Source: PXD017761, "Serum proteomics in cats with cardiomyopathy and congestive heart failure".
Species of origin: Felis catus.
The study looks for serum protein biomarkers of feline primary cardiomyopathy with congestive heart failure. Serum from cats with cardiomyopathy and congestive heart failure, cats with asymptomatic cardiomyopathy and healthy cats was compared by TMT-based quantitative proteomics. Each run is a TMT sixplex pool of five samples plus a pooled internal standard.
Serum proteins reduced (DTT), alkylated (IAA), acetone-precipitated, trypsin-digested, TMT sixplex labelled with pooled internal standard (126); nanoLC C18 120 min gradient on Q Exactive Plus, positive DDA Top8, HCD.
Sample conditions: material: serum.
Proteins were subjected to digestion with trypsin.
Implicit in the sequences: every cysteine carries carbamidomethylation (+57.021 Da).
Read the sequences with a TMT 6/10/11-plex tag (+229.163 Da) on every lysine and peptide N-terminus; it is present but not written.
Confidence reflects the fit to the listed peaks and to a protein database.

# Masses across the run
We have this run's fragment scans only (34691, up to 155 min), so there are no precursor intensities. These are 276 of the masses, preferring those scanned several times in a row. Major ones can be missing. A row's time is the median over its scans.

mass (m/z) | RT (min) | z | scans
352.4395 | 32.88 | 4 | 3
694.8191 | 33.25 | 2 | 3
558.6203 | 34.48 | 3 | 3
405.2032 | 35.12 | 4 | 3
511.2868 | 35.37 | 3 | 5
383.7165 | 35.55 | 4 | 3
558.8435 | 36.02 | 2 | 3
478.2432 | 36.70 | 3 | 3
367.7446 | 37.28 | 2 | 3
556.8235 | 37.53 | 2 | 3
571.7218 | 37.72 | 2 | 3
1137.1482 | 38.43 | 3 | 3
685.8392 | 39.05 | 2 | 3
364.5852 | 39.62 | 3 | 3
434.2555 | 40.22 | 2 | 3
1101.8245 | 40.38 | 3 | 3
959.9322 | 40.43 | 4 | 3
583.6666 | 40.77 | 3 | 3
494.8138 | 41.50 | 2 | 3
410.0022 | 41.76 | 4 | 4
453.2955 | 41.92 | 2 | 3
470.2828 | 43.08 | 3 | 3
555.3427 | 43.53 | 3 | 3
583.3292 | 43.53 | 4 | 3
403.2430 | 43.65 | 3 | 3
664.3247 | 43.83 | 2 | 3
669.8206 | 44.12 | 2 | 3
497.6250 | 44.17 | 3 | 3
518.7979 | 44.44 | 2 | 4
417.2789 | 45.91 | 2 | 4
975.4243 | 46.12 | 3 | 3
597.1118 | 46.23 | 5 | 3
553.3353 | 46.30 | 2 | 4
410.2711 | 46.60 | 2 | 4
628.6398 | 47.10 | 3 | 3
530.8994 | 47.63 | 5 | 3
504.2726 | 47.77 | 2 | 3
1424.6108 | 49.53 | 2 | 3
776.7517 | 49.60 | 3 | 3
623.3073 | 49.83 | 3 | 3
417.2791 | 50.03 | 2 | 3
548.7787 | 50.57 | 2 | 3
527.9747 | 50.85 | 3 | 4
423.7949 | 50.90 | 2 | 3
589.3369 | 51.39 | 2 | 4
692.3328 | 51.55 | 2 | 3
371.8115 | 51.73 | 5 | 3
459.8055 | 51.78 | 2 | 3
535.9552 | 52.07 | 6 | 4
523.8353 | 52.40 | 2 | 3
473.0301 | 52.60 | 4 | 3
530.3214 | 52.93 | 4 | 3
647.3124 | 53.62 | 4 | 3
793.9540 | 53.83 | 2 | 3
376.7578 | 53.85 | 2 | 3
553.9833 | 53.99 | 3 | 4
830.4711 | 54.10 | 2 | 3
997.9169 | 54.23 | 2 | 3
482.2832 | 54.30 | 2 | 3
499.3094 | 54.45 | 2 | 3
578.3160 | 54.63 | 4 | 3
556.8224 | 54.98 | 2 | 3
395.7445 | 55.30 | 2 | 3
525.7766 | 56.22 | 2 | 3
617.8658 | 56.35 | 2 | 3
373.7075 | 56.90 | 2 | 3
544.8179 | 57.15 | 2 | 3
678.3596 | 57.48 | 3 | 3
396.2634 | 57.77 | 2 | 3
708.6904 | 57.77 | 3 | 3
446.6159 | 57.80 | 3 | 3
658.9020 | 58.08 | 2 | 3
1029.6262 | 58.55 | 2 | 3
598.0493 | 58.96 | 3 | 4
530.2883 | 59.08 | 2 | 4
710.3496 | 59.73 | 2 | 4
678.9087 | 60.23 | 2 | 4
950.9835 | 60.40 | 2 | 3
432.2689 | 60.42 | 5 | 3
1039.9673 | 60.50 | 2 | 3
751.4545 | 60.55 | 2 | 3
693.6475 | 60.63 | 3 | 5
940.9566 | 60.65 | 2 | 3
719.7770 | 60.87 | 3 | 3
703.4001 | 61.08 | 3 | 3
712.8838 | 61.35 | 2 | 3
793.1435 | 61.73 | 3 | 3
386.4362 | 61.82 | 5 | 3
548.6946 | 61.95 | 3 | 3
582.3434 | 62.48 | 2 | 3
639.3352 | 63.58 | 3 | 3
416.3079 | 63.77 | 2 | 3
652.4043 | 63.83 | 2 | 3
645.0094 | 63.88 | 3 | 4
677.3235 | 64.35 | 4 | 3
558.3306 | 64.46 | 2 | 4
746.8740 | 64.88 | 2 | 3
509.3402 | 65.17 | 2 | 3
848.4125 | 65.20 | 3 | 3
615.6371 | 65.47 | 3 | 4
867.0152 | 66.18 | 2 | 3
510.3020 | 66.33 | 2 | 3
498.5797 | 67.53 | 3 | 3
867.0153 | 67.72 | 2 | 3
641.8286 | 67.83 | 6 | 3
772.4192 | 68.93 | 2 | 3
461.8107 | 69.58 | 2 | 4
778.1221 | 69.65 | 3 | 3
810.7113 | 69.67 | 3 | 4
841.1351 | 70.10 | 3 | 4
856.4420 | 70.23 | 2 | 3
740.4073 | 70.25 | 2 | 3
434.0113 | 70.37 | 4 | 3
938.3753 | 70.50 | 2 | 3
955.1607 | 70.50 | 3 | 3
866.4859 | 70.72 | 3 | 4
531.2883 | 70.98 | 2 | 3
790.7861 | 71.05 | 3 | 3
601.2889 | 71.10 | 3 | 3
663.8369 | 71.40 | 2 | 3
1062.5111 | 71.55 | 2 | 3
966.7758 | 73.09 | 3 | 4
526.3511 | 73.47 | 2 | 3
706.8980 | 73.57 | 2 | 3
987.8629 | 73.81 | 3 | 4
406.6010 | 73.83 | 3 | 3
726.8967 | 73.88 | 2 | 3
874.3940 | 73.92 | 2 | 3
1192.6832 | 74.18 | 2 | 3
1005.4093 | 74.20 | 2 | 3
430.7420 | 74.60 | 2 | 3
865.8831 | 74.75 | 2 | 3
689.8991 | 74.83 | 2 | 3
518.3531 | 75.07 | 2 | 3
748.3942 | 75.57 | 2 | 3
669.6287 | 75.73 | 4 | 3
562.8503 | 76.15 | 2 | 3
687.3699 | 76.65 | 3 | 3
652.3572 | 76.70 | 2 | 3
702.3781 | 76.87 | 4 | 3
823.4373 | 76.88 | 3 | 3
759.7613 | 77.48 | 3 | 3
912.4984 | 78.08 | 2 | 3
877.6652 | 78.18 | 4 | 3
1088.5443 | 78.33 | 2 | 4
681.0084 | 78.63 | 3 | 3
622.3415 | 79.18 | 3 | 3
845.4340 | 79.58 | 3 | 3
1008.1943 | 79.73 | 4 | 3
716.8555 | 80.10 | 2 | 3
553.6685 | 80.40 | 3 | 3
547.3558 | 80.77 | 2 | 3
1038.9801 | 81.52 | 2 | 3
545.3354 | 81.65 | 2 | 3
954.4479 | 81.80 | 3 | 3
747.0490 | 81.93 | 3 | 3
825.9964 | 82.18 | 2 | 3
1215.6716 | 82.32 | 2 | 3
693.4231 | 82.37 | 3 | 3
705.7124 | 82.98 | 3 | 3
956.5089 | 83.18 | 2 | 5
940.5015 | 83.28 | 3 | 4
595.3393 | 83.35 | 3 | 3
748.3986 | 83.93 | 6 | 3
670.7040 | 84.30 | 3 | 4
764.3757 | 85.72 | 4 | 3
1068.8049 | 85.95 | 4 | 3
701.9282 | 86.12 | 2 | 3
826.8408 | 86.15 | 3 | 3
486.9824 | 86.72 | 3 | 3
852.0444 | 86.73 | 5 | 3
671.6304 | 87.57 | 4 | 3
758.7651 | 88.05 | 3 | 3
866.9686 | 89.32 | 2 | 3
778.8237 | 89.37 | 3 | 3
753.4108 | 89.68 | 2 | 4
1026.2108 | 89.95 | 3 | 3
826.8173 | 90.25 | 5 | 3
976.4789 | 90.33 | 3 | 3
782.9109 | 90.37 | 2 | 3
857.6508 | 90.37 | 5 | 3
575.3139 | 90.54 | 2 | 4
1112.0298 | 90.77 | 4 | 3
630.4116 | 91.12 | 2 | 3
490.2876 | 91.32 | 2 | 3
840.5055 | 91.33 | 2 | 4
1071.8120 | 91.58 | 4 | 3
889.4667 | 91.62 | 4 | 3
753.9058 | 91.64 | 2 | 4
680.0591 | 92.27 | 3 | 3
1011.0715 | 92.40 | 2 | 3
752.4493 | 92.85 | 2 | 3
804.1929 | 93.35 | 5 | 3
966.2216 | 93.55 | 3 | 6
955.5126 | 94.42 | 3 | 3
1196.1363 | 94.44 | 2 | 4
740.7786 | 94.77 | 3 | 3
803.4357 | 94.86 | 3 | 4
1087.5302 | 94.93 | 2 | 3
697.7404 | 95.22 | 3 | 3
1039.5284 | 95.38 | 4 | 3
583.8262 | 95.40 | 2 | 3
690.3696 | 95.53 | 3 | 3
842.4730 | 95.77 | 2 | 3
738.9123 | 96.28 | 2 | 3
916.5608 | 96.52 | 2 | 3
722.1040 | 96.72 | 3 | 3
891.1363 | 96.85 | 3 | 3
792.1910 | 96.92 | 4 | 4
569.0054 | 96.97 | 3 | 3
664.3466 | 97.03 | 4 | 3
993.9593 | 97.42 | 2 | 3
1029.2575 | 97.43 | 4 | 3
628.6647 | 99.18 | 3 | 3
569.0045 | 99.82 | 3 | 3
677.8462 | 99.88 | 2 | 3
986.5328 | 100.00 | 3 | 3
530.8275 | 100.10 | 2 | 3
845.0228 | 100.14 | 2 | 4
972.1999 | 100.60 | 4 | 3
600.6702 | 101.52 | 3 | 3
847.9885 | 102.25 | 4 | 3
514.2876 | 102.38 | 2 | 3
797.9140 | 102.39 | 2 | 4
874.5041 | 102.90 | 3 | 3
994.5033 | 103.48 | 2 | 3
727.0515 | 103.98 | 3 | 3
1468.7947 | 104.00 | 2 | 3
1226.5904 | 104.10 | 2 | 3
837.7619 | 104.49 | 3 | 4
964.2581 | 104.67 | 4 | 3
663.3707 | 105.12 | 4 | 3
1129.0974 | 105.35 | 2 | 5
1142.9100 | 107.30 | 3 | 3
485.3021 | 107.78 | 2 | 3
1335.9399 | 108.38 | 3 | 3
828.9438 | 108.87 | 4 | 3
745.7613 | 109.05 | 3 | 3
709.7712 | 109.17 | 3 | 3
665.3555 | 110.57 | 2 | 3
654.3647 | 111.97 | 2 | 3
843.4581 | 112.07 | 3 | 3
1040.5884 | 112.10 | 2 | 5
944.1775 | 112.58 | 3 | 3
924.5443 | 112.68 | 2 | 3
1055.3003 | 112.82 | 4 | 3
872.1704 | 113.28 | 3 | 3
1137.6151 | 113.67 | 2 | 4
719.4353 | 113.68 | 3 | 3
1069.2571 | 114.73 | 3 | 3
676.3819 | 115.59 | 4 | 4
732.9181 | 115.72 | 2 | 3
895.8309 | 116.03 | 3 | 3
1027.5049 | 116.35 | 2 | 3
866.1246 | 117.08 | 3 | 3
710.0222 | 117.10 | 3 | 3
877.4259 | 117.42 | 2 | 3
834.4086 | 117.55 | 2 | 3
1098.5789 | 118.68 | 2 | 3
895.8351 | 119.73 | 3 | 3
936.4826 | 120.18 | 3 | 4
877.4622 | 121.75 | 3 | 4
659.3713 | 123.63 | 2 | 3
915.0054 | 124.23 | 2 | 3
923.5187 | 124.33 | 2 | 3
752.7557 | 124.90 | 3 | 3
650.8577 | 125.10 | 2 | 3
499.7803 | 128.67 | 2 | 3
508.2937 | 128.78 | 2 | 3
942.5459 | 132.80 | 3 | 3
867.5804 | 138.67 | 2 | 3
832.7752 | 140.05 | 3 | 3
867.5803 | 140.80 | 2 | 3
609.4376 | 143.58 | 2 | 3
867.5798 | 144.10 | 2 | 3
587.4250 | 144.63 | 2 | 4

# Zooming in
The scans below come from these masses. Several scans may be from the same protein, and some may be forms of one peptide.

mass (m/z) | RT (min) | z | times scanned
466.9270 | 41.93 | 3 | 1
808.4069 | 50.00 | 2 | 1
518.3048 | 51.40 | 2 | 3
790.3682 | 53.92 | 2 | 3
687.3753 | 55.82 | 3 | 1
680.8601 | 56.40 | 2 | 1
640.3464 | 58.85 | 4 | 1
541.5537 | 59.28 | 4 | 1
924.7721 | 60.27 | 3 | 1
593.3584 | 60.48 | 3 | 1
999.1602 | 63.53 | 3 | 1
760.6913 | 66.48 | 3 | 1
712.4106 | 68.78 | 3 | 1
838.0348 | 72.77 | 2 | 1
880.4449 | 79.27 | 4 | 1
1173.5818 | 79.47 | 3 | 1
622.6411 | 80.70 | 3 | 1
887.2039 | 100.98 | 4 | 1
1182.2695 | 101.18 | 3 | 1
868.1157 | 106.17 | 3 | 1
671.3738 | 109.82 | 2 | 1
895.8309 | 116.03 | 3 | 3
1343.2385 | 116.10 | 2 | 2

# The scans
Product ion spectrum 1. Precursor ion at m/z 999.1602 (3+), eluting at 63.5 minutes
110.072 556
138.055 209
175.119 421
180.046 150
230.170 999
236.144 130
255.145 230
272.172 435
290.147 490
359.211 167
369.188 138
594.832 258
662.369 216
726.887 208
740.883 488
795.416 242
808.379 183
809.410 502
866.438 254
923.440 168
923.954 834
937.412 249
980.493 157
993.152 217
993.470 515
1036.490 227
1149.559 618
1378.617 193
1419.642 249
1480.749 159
Candidate: ETQKENYEHNDLVEYVCNPR
Confidence: 0.99
Protein: Sushi domain-containing protein (CFH, A0ABI7ZF47)
What each peak is: Imm-H at 110.072, y(1) at 175.119, intact tag at 230.170, y(2)-NH3 at 255.145, y(2) at 272.172, b(1) at 359.211, y(3)-NH3 at 369.188, b(6)++ at 594.832, b(8)++ at 740.883, y(6) at 808.379, b(9)++ at 809.410, b(10)++ at 866.438, b(11)++ at 923.954, y(7) at 937.412, b(12)++ at 980.493, precursor-H2O+++ at 993.152, precursor-NH3+++ at 993.470, y(8) at 1036.490, y(9) at 1149.559, y(11) at 1378.617, b(8) at 1480.749

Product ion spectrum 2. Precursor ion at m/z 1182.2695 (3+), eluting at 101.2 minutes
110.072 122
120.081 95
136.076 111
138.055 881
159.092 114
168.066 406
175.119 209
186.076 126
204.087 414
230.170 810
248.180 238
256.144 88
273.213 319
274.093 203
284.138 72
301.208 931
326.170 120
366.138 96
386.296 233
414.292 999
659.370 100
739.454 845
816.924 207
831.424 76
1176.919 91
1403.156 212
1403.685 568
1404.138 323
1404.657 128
Candidate: AIPLDPWSQMEGIEDWEKESELQQAR selected as M+1
Confidence: 0.90
Protein: Ig-like domain-containing protein (AZGP1, A0ABI7WDX1)
What each peak is: Imm-W at 159.092, y(1) at 175.119, intact tag at 230.170, int. PW-CO at 256.144, a(1) at 273.213, int. PW at 284.138, b(1) at 301.208, int. PLD at 326.170, a(2) at 386.296, b(2) at 414.292, y(9)++ at 659.370, b(5) at 739.454, y(11)++ at 816.924, y(7) at 831.424, y(21)++ at 1403.156

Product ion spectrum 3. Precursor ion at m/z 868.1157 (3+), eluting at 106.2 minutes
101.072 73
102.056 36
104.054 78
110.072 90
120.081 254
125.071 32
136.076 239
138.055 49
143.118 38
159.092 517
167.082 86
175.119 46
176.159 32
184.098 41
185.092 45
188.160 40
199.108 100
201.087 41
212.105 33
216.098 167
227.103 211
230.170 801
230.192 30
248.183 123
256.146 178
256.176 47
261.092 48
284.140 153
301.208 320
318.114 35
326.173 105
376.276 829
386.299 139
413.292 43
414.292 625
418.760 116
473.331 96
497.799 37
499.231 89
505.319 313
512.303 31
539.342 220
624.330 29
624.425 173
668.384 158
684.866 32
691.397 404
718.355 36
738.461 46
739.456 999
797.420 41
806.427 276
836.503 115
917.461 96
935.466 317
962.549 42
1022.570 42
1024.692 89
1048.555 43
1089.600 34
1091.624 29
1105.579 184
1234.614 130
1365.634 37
Candidate: AIPLDPWSQMEGIEDWEK
Confidence: 0.99
Protein: Ig-like domain-containing protein (AZGP1, A0ABI7WDX1)
What each peak is: Imm-Q at 101.072, Imm-E at 102.056, Imm-M at 104.054, Imm-W at 159.092, int. SQ at 216.098, intact tag at 230.170, int. PW-CO at 256.146, int. ME at 261.092, int. PW at 284.140, b(1) at 301.208, int. MEG at 318.114, int. PLD at 326.173, y(1) at 376.276, a(2) at 386.299, b(2) at 414.292, int. PWSQ at 499.231, y(2) at 505.319, b(4) at 624.425, y(3) at 691.397, b(5) at 739.456, y(4) at 806.427, b(6) at 836.503, y(5)-H2O at 917.461, y(5) at 935.466, y(6) at 1048.555, b(8)-H2O at 1091.624, y(7) at 1105.579, y(8) at 1234.614

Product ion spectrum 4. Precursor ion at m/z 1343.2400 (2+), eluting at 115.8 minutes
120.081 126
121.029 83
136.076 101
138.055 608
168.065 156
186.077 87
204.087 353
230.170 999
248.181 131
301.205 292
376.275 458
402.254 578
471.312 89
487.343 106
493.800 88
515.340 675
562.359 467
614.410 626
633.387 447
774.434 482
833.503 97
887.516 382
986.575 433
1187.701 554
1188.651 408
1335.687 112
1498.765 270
Candidate: ATLVCLVSDFYPSGLTVAWK
Confidence: 0.99
Protein: Ig lambda variable (A0A291NHA3)
What each peak is: Imm-F at 120.081, Imm-Y at 136.076, intact tag at 230.170, b(1) at 301.205, y(1) at 376.275, b(2) at 402.254, a(3) at 487.343, b(3) at 515.340, y(2) at 562.359, b(4) at 614.410, y(3) at 633.387, b(5) at 774.434, y(5) at 833.503, b(6) at 887.516, b(7) at 986.575, y(9) at 1187.701, b(9) at 1188.651, b(11) at 1498.765

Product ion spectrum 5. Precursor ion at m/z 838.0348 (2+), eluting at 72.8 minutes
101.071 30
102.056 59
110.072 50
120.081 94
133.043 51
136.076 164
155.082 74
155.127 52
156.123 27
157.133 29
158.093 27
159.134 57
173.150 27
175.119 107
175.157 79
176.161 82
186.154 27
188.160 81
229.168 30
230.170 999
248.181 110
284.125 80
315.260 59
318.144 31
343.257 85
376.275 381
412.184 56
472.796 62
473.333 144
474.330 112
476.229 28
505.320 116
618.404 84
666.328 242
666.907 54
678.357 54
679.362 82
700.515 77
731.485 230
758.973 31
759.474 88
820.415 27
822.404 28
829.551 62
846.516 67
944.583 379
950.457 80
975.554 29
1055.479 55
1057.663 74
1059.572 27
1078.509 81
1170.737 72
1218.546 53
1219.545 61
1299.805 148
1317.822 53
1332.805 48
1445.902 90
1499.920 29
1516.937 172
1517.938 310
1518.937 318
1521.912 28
Candidate: KLEDLLEK
Confidence: 0.90
Other candidates: LKEDLLEK (0.10)
These differ by one swap of neighbours.
Protein: Negative elongation factor complex member B (NELFB, A0ABI8AKG6)
What each peak is (first sequence): Imm-E at 102.056, intact tag at 230.170, y(1) at 376.275, b(4)++ at 472.796, y(2) at 505.320, y(3) at 618.404, b(2) at 700.515, y(4) at 731.485, b(3) at 829.551, y(5) at 846.516, b(4) at 944.583, y(6) at 975.554, b(5) at 1057.663, b(6) at 1170.737, b(7) at 1299.805

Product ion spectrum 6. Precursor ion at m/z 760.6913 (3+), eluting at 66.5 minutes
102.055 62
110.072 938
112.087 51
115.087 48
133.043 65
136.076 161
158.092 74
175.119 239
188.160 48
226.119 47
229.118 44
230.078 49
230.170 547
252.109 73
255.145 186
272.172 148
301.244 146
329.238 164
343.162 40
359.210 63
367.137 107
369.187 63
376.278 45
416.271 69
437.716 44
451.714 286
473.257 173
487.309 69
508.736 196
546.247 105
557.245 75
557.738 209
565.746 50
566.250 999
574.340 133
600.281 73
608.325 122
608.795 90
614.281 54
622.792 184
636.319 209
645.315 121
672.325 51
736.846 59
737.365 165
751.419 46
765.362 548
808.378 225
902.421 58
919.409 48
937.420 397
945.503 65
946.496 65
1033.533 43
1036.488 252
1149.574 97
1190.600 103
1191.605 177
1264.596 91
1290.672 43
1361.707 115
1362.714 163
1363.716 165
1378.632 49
Relative to scan 1, this peptide measures about 715.41 Da lighter. Recurring here: scan 1's b(1), y(1), y(2), y(6), y(7), y(8), y(9) and y(11). Shifted by that mass, divided by the ion's charge: that scan's b(9)++ to 451.714 (b(5)++ here), b(10)++ to 508.736 (b(6)++ here), b(11)++ to 566.250 (b(7)++ here), b(12)++ to 622.792 (b(8)++ here).
Candidate: ENYEHNDLVEYVCNPR
Confidence: 0.99
Protein: Sushi domain-containing protein (CFH, A0ABI7ZF47)
What each peak is: Imm-E at 102.055, Imm-H at 110.072, Imm-R-NH3 at 112.087, Imm-C(cam) at 133.043, Imm-Y at 136.076, y(1)-NH3 at 158.092, y(1) at 175.119, int. DL at 229.118, int. ND at 230.078, intact tag at 230.170, int. HN at 252.109, y(2)-NH3 at 255.145, y(2) at 272.172, int. NDL at 343.162, b(1) at 359.210, int. HND at 367.137, y(3)-NH3 at 369.187, b(5)++ at 451.714, b(2) at 473.257, b(6)++ at 508.736, y(4) at 546.247, b(7)-H2O++ at 557.245, b(7)-NH3++ at 557.738, b(7)++ at 566.250, a(3) at 608.325, b(8)-NH3++ at 614.281, b(8)++ at 622.792, b(3) at 636.319, y(5) at 645.315, b(9)++ at 672.325, b(10)++ at 736.846, a(4) at 737.365, b(4) at 765.362, y(6) at 808.378, b(5) at 902.421, y(7)-H2O at 919.409, y(7) at 937.420, y(8) at 1036.488, y(9) at 1149.574, y(10) at 1264.596, y(11) at 1378.632

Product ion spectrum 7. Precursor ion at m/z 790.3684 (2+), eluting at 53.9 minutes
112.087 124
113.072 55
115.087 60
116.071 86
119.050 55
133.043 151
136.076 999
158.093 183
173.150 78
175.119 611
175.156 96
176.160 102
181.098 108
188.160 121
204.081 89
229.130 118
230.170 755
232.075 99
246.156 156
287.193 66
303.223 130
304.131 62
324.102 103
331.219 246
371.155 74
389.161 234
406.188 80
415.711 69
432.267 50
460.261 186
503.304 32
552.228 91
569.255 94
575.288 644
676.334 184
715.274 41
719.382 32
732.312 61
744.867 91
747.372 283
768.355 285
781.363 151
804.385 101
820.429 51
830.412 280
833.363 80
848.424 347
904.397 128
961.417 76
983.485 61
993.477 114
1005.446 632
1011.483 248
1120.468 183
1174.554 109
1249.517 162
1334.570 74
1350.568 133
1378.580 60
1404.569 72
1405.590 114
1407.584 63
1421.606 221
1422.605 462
Candidate: TEDTATYYCAR
Confidence: 0.99
Protein: Ig-like domain-containing protein (A0ABI7Y318)
What each peak is: Imm-R-NH3 at 112.087, Imm-C(cam) at 133.043, Imm-Y at 136.076, y(1)-NH3 at 158.093, y(1) at 175.119, int. CA-CO at 204.081, y(2)-NH3 at 229.130, intact tag at 230.170, int. CA at 232.075, y(2) at 246.156, a(1) at 303.223, int. YC at 324.102, b(1) at 331.219, y(3)-NH3 at 389.161, y(3) at 406.188, a(2) at 432.267, b(2) at 460.261, y(4)-NH3 at 552.228, y(4) at 569.255, b(3) at 575.288, b(4) at 676.334, a(5) at 719.382, y(5) at 732.312, b(5) at 747.372, precursor-H2O++ at 781.363, a(6) at 820.429, b(6)-H2O at 830.412, y(6) at 833.363, b(6) at 848.424, y(7) at 904.397, a(7) at 983.485, b(7)-H2O at 993.477, y(8) at 1005.446, b(7) at 1011.483, y(9) at 1120.468, b(8) at 1174.554, y(10) at 1249.517, b(9) at 1334.570

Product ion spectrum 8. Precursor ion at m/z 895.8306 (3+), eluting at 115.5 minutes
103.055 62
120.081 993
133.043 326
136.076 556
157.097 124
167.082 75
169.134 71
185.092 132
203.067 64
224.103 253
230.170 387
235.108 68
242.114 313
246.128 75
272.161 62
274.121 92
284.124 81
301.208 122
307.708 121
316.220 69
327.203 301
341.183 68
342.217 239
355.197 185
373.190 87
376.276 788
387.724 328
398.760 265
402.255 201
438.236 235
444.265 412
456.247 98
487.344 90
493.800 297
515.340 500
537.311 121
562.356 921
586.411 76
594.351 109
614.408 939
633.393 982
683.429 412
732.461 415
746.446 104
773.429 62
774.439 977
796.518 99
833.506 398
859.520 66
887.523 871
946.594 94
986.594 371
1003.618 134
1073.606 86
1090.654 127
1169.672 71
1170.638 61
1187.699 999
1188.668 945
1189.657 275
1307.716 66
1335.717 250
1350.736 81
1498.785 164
The same neutral mass as scan 4, in a different charge state and at about the same time. Shared peaks include scan 4's b(6), b(7), b(11), y(1), y(2), y(3), y(5) and y(9).
Candidate: ATLVCLVSDFYPSGLTVAWK
Confidence: 0.99
Protein: Ig lambda variable (A0A291NHA3)
What each peak is: Imm-F at 120.081, Imm-C(cam) at 133.043, Imm-Y at 136.076, int. PS-CO at 157.097, int. PS-H2O at 167.082, int. PS at 185.092, int. SD at 203.067, int. PSG-H2O at 224.103, intact tag at 230.170, int. PSG at 242.114, int. CL-CO at 246.128, int. GLT at 272.161, int. CL at 274.121, b(1) at 301.208, int. PSGL at 355.197, int. LVC at 373.190, y(1) at 376.276, b(2) at 402.255, int. PSGLT at 456.247, a(3) at 487.344, y(7)-NH3++ at 493.800, b(3) at 515.340, y(8)-NH3++ at 537.311, y(2) at 562.356, a(4) at 586.411, y(9)++ at 594.351, b(4) at 614.408, y(3) at 633.393, y(4) at 732.461, a(5) at 746.446, b(5) at 774.439, y(5) at 833.506, b(6) at 887.523, y(6) at 946.594, b(7) at 986.594, y(7) at 1003.618, y(8) at 1090.654, b(9)-H2O at 1170.638, y(9) at 1187.699, a(10) at 1307.716, b(10) at 1335.717, b(11) at 1498.785

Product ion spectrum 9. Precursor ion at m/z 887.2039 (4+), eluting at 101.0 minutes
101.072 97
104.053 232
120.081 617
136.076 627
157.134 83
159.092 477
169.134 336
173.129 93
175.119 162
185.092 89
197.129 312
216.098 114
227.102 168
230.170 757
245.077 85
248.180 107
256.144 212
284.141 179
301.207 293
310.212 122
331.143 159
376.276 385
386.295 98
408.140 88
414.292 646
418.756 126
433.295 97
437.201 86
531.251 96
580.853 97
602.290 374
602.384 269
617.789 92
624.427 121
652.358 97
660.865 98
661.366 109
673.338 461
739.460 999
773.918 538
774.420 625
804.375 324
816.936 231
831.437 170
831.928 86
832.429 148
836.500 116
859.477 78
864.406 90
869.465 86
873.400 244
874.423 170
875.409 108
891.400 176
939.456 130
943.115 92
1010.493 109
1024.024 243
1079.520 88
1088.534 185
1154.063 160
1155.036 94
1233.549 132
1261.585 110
Candidate: AIPLDPWSQMEGIEDWEKESELQQAR selected as M+2
Confidence: 0.90
Protein: Ig-like domain-containing protein (AZGP1, A0ABI7WDX1)
What each peak is: Imm-Q at 101.072, Imm-M at 104.053, Imm-W at 159.092, y(1) at 175.119, intact tag at 230.170, b(1) at 301.207, a(2) at 386.295, b(2) at 414.292, b(4) at 624.427, b(5) at 739.460, y(11)++ at 816.936, y(7) at 831.437, b(6) at 836.500, y(15)++ at 1024.024, y(16)-H2O++ at 1079.520, y(16)++ at 1088.534, y(17)++ at 1154.063, y(19)++ at 1261.585

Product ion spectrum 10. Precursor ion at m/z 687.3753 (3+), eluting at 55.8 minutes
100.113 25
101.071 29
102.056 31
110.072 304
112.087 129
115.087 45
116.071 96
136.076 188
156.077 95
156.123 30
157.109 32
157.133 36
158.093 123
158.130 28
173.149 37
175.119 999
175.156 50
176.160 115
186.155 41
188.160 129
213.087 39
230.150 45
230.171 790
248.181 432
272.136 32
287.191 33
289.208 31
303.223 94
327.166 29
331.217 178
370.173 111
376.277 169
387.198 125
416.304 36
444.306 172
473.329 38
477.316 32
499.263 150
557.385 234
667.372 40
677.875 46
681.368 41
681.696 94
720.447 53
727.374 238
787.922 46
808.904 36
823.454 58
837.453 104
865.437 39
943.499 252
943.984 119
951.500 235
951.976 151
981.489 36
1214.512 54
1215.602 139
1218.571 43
Candidate: TIIYVN(-nh3)FNRPSGVPDR
Confidence: 0.55
Other candidates: TIIYVNFN(-nh3)RPSGVPDR (0.15)
These differ only in where the modification sits.
Protein: Ig lambda variable (A0A291NHA3), if the peptide is right
What each peak is (first sequence): Imm-R-NH3 at 112.087, Imm-Y at 136.076, y(1)-H2O at 157.109, y(1)-NH3 at 158.093, y(1) at 175.119, int. PD at 213.087, intact tag at 230.171, y(2)-H2O at 272.136, a(1) at 303.223, b(1) at 331.217, y(3)-NH3 at 370.173, y(3) at 387.198, a(2) at 416.304, b(2) at 444.306, y(9)++ at 499.263, b(3) at 557.385, b(9)++ at 667.372, precursor-H2O+++ at 681.368, precursor-NH3+++ at 681.696, b(4) at 720.447, y(7) at 727.374, b(12)++ at 787.922, y(14)++ at 808.904, b(13)++ at 837.453, b(15)++ at 943.499

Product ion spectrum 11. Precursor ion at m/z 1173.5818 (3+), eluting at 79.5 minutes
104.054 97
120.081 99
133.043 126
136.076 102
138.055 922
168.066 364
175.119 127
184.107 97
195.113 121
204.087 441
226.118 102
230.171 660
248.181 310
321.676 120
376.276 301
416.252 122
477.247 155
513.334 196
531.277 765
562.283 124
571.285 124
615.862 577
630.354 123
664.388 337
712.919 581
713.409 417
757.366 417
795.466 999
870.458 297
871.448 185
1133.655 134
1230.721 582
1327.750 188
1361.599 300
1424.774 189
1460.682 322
Candidate: WDPELTCTEVQMQSCPPPPQIPNAHK
Confidence: 0.99
Protein: Sushi domain-containing protein (CFH, A0ABI7ZF47)
What each peak is: Imm-M at 104.054, Imm-C(cam) at 133.043, int. PP at 195.113, int. PQ at 226.118, intact tag at 230.171, y(1) at 376.276, b(1) at 416.252, y(2) at 513.334, b(2) at 531.277, y(9)++ at 615.862, y(10)++ at 664.388, y(11)++ at 712.919, b(4) at 757.366, y(5) at 795.466, b(5) at 870.458, y(8) at 1133.655, y(9) at 1230.721, y(10) at 1327.750, b(9) at 1361.599, b(10) at 1460.682

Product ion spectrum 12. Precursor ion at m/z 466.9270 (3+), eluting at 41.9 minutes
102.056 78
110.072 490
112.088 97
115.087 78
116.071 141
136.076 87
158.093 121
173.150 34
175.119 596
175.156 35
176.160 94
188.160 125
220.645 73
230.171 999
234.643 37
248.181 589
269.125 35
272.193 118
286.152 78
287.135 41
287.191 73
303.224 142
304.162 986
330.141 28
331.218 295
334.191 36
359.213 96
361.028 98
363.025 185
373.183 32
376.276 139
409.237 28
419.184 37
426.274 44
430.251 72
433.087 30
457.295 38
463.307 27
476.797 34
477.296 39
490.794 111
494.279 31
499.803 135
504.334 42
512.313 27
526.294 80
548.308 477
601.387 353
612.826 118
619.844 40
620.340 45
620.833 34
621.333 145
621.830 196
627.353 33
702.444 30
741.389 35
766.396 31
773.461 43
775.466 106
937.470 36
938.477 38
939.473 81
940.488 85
Candidate: TYKEN(deam)ER
Confidence: 0.99
Protein: Sushi domain-containing protein (CFH, A0ABI7ZF47)
What each peak is: Imm-E at 102.056, Imm-R-NH3 at 112.088, Imm-Y at 136.076, y(1)-NH3 at 158.093, y(1) at 175.119, intact tag at 230.171, y(2)-H2O at 286.152, y(2)-NH3 at 287.135, a(1) at 303.224, y(2) at 304.162, b(1) at 331.218, b(3)++ at 426.274, b(4)++ at 490.794, b(2) at 494.279, b(5)++ at 548.308, b(6)++ at 612.826

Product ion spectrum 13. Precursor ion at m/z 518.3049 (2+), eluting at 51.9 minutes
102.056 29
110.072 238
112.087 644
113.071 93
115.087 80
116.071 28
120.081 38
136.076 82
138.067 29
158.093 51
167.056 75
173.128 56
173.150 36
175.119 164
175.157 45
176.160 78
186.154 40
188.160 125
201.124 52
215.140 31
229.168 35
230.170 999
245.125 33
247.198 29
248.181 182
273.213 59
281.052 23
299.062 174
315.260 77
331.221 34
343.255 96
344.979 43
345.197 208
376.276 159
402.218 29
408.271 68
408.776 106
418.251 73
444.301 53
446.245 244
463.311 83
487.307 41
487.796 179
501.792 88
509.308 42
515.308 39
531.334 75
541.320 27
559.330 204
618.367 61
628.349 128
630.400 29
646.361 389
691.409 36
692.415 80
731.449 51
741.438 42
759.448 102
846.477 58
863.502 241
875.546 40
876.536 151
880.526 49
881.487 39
Candidate: LSSTLER selected as M+1
Confidence: 0.60
Protein: Striated muscle enriched protein kinase (SPEG, A0ABI7ZDH5), if the peptide is right
What each peak is: Imm-E at 102.056, Imm-R-NH3 at 112.087, y(1)-NH3 at 158.093, y(1) at 175.119, intact tag at 230.170, a(1) at 315.260, b(1) at 343.255, b(4) at 618.367, b(5) at 731.449

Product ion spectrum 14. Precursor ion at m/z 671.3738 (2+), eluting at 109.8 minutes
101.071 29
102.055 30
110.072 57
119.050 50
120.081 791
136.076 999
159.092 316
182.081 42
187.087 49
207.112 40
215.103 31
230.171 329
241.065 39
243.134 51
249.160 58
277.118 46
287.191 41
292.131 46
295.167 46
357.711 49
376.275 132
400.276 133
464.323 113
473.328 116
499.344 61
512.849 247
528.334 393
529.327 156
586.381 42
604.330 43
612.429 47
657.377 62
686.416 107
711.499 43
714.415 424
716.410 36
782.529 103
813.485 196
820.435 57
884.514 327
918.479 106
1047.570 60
Candidate: GLQWVAYIY
Confidence: 0.99
Protein: Ig-like domain-containing protein (A0ABI7Y318)
What each peak is: Imm-Q at 101.071, Imm-Y at 136.076, Imm-W at 159.092, y(1) at 182.081, intact tag at 230.171, b(1) at 287.191, y(2) at 295.167, b(2) at 400.276, b(3) at 528.334, a(4) at 686.416, b(4) at 714.415, b(5) at 813.485, b(6) at 884.514, b(7) at 1047.570

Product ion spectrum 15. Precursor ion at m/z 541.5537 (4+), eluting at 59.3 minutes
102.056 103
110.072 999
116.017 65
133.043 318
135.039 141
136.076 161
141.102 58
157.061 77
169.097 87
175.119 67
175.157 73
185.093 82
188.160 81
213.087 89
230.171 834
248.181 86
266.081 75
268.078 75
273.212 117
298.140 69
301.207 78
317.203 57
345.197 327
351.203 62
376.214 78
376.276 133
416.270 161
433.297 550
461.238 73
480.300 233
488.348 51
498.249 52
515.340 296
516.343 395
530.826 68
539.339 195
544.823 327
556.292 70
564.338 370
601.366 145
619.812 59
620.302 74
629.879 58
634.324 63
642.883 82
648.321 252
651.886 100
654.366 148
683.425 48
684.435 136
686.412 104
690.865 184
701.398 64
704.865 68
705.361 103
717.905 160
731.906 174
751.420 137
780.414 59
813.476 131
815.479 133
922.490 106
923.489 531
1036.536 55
Candidate: ISGKDEITCHMGK
Confidence: 0.99
Protein: Sushi domain-containing protein (CFH, A0ABI7ZF47)
What each peak is: Imm-E at 102.056, Imm-H at 110.072, Imm-C(cam) at 133.043, intact tag at 230.171, y(4)++ at 351.203, y(1) at 376.276, y(2)-NH3 at 416.270, y(2) at 433.297, b(5)++ at 480.300, b(6)++ at 544.823, y(3) at 564.338, b(7)++ at 601.366, b(8)-H2O++ at 642.883, b(8)++ at 651.886, y(4) at 701.398, b(9)++ at 731.906

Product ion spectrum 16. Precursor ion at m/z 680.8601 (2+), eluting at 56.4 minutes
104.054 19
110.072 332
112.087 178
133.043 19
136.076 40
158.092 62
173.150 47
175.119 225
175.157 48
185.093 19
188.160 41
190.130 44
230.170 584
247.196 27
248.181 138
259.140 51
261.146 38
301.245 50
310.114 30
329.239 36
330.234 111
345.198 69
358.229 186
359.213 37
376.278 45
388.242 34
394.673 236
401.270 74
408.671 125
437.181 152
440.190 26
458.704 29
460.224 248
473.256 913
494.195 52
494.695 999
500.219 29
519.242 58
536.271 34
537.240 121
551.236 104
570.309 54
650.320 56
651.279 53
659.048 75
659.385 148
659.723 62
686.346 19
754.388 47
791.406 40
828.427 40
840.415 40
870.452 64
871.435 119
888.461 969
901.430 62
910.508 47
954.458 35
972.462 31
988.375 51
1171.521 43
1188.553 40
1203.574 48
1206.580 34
Candidate: QDPPSMSITR
Confidence: 0.99
Protein: Ig-like domain-containing protein (AZGP1, A0ABI7WDX1)
What each peak is: Imm-M at 104.054, Imm-R-NH3 at 112.087, y(1)-NH3 at 158.092, y(1) at 175.119, intact tag at 230.170, y(2)-NH3 at 259.140, a(1) at 330.234, b(1) at 358.229, b(2) at 473.256, int. PPSMS at 500.219, b(3) at 570.309, b(5) at 754.388, y(7) at 791.406, y(8)-H2O at 870.452, y(8)-NH3 at 871.435, y(8) at 888.461, b(7)-H2O at 954.458, b(7) at 972.462

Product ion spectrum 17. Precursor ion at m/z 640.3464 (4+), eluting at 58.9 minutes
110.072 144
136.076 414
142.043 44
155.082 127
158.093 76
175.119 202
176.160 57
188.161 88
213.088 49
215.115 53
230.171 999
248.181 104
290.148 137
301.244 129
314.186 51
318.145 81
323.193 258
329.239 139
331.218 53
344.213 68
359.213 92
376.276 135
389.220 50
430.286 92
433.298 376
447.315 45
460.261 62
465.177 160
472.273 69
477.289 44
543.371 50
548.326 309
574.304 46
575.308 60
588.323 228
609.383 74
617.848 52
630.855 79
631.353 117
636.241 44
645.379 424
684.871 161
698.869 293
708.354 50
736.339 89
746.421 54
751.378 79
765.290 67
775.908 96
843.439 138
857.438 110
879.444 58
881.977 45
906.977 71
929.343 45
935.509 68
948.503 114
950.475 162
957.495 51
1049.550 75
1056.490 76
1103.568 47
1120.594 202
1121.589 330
Candidate: ETQYQCKPGYVTPDGK
Confidence: 0.99
Protein: Sushi domain-containing protein (CFH, A0ABI7ZF47)
What each peak is: Imm-Y at 136.076, intact tag at 230.171, y(4)-H2O++ at 314.186, int. PGY at 318.145, y(4)++ at 323.193, a(1) at 331.218, b(1) at 359.213, y(1) at 376.276, y(2) at 433.298, b(2) at 460.261, y(3) at 548.326, b(3) at 588.323, y(4) at 645.379, b(7)++ at 698.869, y(5) at 746.421, b(4) at 751.378, b(9)++ at 775.908, b(10)++ at 857.438, b(5) at 879.444, b(11)++ at 906.977, b(12)++ at 957.495

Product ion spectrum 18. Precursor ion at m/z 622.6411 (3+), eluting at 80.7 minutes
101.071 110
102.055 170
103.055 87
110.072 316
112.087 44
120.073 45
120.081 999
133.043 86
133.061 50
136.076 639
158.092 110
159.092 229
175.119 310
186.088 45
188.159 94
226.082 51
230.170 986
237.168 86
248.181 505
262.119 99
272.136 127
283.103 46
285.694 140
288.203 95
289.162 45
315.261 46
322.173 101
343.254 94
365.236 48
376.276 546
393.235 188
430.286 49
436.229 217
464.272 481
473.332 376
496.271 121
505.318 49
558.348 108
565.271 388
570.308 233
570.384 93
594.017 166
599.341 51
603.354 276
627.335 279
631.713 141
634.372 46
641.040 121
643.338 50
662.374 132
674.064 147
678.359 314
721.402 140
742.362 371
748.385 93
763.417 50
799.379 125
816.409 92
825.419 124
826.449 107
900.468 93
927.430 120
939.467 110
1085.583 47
Candidate: YAYDGQNFIEFNR
Confidence: 0.99
Protein: Ig-like domain-containing protein (AZGP1, A0ABI7WDX1)
What each peak is: Imm-Q at 101.071, Imm-E at 102.055, Imm-R-NH3 at 112.087, Imm-F at 120.081, Imm-Y at 136.076, y(1)-NH3 at 158.092, y(1) at 175.119, int. GQ at 186.088, intact tag at 230.170, int. NF at 262.119, y(2)-NH3 at 272.136, y(2) at 289.162, a(1) at 365.236, b(1) at 393.235, y(3) at 436.229, b(2) at 464.272, y(4) at 565.271, a(3) at 599.341, b(3) at 627.335, y(5) at 678.359, b(4) at 742.362, b(5) at 799.379, y(6) at 825.419, b(6) at 927.430, y(7) at 939.467

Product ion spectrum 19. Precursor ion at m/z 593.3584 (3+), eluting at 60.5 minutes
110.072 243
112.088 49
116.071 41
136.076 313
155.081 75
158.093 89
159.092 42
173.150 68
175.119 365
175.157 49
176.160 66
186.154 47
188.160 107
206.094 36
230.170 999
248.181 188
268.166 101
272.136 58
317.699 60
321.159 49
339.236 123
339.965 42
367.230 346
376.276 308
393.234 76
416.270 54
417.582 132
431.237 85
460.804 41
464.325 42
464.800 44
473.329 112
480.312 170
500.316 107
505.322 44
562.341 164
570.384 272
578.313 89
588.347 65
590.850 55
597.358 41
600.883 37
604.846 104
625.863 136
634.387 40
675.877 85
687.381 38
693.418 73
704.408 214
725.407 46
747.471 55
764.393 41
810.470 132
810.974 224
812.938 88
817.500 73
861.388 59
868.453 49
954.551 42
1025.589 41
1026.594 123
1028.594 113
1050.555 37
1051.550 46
Candidate: YGQWSKPPK
Confidence: 0.99
Protein: Sushi domain-containing protein (CFH, A0ABI7ZF47)
What each peak is: Imm-Y at 136.076, Imm-W at 159.092, intact tag at 230.170, y(1) at 376.276, b(1) at 393.234, y(4)++ at 464.325, y(2) at 473.329, y(3) at 570.384, b(3) at 578.313, y(6)++ at 600.883, b(6)++ at 604.846, y(8)++ at 693.418, b(4) at 764.393

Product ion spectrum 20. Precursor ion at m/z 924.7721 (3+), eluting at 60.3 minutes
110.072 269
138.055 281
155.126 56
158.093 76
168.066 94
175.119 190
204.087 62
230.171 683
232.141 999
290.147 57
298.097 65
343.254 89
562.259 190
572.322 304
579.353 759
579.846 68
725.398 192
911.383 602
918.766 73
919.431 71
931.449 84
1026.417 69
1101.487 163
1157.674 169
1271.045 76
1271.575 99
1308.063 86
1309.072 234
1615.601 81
Candidate: LNDKLDYECHDGYESQDGR
Confidence: 0.99
Protein: Sushi domain-containing protein (CFH, A0ABI7ZF47)
What each peak is: Imm-H at 110.072, y(1)-NH3 at 158.093, y(1) at 175.119, intact tag at 230.171, y(2) at 232.141, int. CH at 298.097, b(1) at 343.254, y(5) at 562.259, b(3) at 572.322, b(6)++ at 579.353, b(8)++ at 725.398, y(8) at 911.383, precursor-H2O+++ at 918.766, b(11)++ at 931.449, y(9) at 1026.417, b(6) at 1157.674, y(13) at 1615.601

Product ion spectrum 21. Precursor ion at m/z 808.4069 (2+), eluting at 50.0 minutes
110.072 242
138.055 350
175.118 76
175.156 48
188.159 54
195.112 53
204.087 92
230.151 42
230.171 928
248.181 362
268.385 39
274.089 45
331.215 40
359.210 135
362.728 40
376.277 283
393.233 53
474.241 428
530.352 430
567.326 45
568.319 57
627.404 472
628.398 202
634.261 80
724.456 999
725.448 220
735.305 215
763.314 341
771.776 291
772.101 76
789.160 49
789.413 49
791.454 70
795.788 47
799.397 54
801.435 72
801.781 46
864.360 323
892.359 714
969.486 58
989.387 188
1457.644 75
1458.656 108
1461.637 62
Candidate: EDCEEPPPGK
Confidence: 0.99
Protein: Sushi domain-containing protein (CFH, A0ABI7ZF47)
What each peak is: int. PP at 195.112, intact tag at 230.171, a(1) at 331.215, b(1) at 359.210, y(5)++ at 362.728, y(1) at 376.277, b(2) at 474.241, y(3) at 530.352, y(4) at 627.404, y(5) at 724.456, b(4) at 763.314, precursor-H2O++ at 799.397, a(5) at 864.360, b(5) at 892.359

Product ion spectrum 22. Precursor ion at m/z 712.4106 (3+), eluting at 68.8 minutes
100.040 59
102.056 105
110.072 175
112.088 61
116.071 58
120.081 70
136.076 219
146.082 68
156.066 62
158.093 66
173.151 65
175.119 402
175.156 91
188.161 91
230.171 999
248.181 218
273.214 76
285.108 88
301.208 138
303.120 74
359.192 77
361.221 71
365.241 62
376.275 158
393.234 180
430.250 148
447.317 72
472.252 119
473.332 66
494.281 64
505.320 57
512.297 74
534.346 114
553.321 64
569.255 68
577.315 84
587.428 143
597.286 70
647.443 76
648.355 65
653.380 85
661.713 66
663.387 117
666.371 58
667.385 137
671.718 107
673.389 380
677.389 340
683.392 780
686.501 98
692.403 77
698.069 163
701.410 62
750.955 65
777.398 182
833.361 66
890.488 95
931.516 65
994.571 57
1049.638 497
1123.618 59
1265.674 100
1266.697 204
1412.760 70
Candidate: APPTFKVSLMDQSVR selected as M+1
Confidence: 0.45
Protein: Striated muscle enriched protein kinase (SPEG, A0ABI7ZDH5), if the peptide is right
What each peak is: Imm-R-NH3 at 112.088, Imm-F at 120.081, y(1)-NH3 at 158.093, y(1) at 175.119, intact tag at 230.171, a(1) at 273.214, b(1) at 301.208, y(3) at 361.221, y(4)-NH3 at 472.252

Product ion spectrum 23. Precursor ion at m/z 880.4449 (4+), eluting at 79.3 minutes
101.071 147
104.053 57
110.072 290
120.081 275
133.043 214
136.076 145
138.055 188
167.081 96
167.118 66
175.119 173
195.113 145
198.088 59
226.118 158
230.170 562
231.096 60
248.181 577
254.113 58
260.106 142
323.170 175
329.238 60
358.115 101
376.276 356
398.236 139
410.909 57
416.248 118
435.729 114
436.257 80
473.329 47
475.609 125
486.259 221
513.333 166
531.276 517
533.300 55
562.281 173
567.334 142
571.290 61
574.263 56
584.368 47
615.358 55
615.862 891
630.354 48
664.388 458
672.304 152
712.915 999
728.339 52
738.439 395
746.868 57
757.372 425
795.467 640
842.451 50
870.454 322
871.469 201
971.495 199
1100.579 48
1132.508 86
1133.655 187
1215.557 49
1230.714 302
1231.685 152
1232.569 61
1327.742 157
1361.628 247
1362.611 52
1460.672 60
Same neutral mass as scan 11, at another charge and at about the same time. The peaks in common include scan 11's y(1), y(2), y(5), y(8), y(9), y(9)++, y(10)++ and y(11)++.
Candidate: WDPELTCTEVQMQSCPPPPQIPNAHK
Confidence: 0.90
Protein: Sushi domain-containing protein (CFH, A0ABI7ZF47)
What each peak is: Imm-Q at 101.071, Imm-M at 104.053, Imm-H at 110.072, Imm-C(cam) at 133.043, int. PP-CO at 167.118, int. PP at 195.113, int. PQ at 226.118, intact tag at 230.170, int. TE at 231.096, int. QM at 260.106, int. PPQ at 323.170, y(1) at 376.276, y(5)++ at 398.236, y(9)+++ at 410.909, b(1) at 416.248, int. PPQI at 436.257, y(11)+++ at 475.609, y(2) at 513.333, b(2) at 531.276, y(8)++ at 567.334, y(3) at 584.368, y(9)++ at 615.862, y(10)++ at 664.388, y(11)++ at 712.915, b(4) at 757.372, y(5) at 795.467, b(5) at 870.454, b(6) at 971.495, y(8) at 1133.655, y(9) at 1230.714, b(8) at 1232.569, b(9) at 1361.628, b(10) at 1460.672

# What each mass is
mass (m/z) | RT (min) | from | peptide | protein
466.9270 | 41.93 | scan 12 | TYKEN(deam)ER | CFH
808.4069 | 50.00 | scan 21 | EDCEEPPPGK | CFH
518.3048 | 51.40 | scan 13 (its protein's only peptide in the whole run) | LSSTLER selected as M+1 (uncertain) | SPEG, if the peptide is right (rests on one peptide)
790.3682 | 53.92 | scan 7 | TEDTATYYCAR | Ig-like domain-containing protein (A0ABI7Y318)
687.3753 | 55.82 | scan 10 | TIIYVN(-nh3)FNRPSGVPDR (uncertain) | Ig lambda variable (A0A291NHA3), if the peptide is right
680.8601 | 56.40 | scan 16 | QDPPSMSITR | AZGP1
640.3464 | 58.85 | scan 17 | ETQYQCKPGYVTPDGK | CFH
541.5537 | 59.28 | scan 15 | ISGKDEITCHMGK | CFH
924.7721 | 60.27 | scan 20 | LNDKLDYECHDGYESQDGR | CFH
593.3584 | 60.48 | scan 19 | YGQWSKPPK | CFH
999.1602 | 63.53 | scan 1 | ETQKENYEHNDLVEYVCNPR | CFH
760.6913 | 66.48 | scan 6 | ENYEHNDLVEYVCNPR | CFH
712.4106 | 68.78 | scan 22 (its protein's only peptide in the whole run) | APPTFKVSLMDQSVR selected as M+1 (only a guess) | SPEG, if the peptide is right (rests on one peptide)
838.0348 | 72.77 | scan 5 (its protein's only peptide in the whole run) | KLEDLLEK | NELFB (rests on one peptide)
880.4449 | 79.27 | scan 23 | WDPELTCTEVQMQSCPPPPQIPNAHK | CFH
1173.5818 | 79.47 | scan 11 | WDPELTCTEVQMQSCPPPPQIPNAHK | CFH
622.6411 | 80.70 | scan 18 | YAYDGQNFIEFNR | AZGP1
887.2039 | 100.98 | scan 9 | AIPLDPWSQMEGIEDWEKESELQQAR selected as M+2 | AZGP1
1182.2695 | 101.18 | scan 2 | AIPLDPWSQMEGIEDWEKESELQQAR selected as M+1 | AZGP1
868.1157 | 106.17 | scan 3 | AIPLDPWSQMEGIEDWEK | AZGP1
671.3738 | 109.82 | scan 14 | GLQWVAYIY | Ig-like domain-containing protein (A0ABI7Y318)
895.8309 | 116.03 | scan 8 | ATLVCLVSDFYPSGLTVAWK | Ig lambda variable (A0A291NHA3)
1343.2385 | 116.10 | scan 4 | ATLVCLVSDFYPSGLTVAWK | Ig lambda variable (A0A291NHA3)

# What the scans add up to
- Scans 1, 6, 11, 12, 15, 17, 19, 20, 21 and 23: 9 peptides of Sushi domain-containing protein (CFH, A0ABI7ZF47). These scans cover residues 19-28, 226-232, 472-487, 528-546, 642-661, 796-821, 914-926 and 1102-1110 of its 1181 residues.
- Scans 2, 3, 9, 16 and 18: 4 peptides of Ig-like domain-containing protein (AZGP1, A0ABI7WDX1). These scans cover residues 68-93, 137-149 and 204-213 of its 296 residues.
- Scans 7 and 14: 2 peptides of Ig-like domain-containing protein (A0ABI7Y318). These scans cover residues 104-112 and 148-158 of its 237 residues.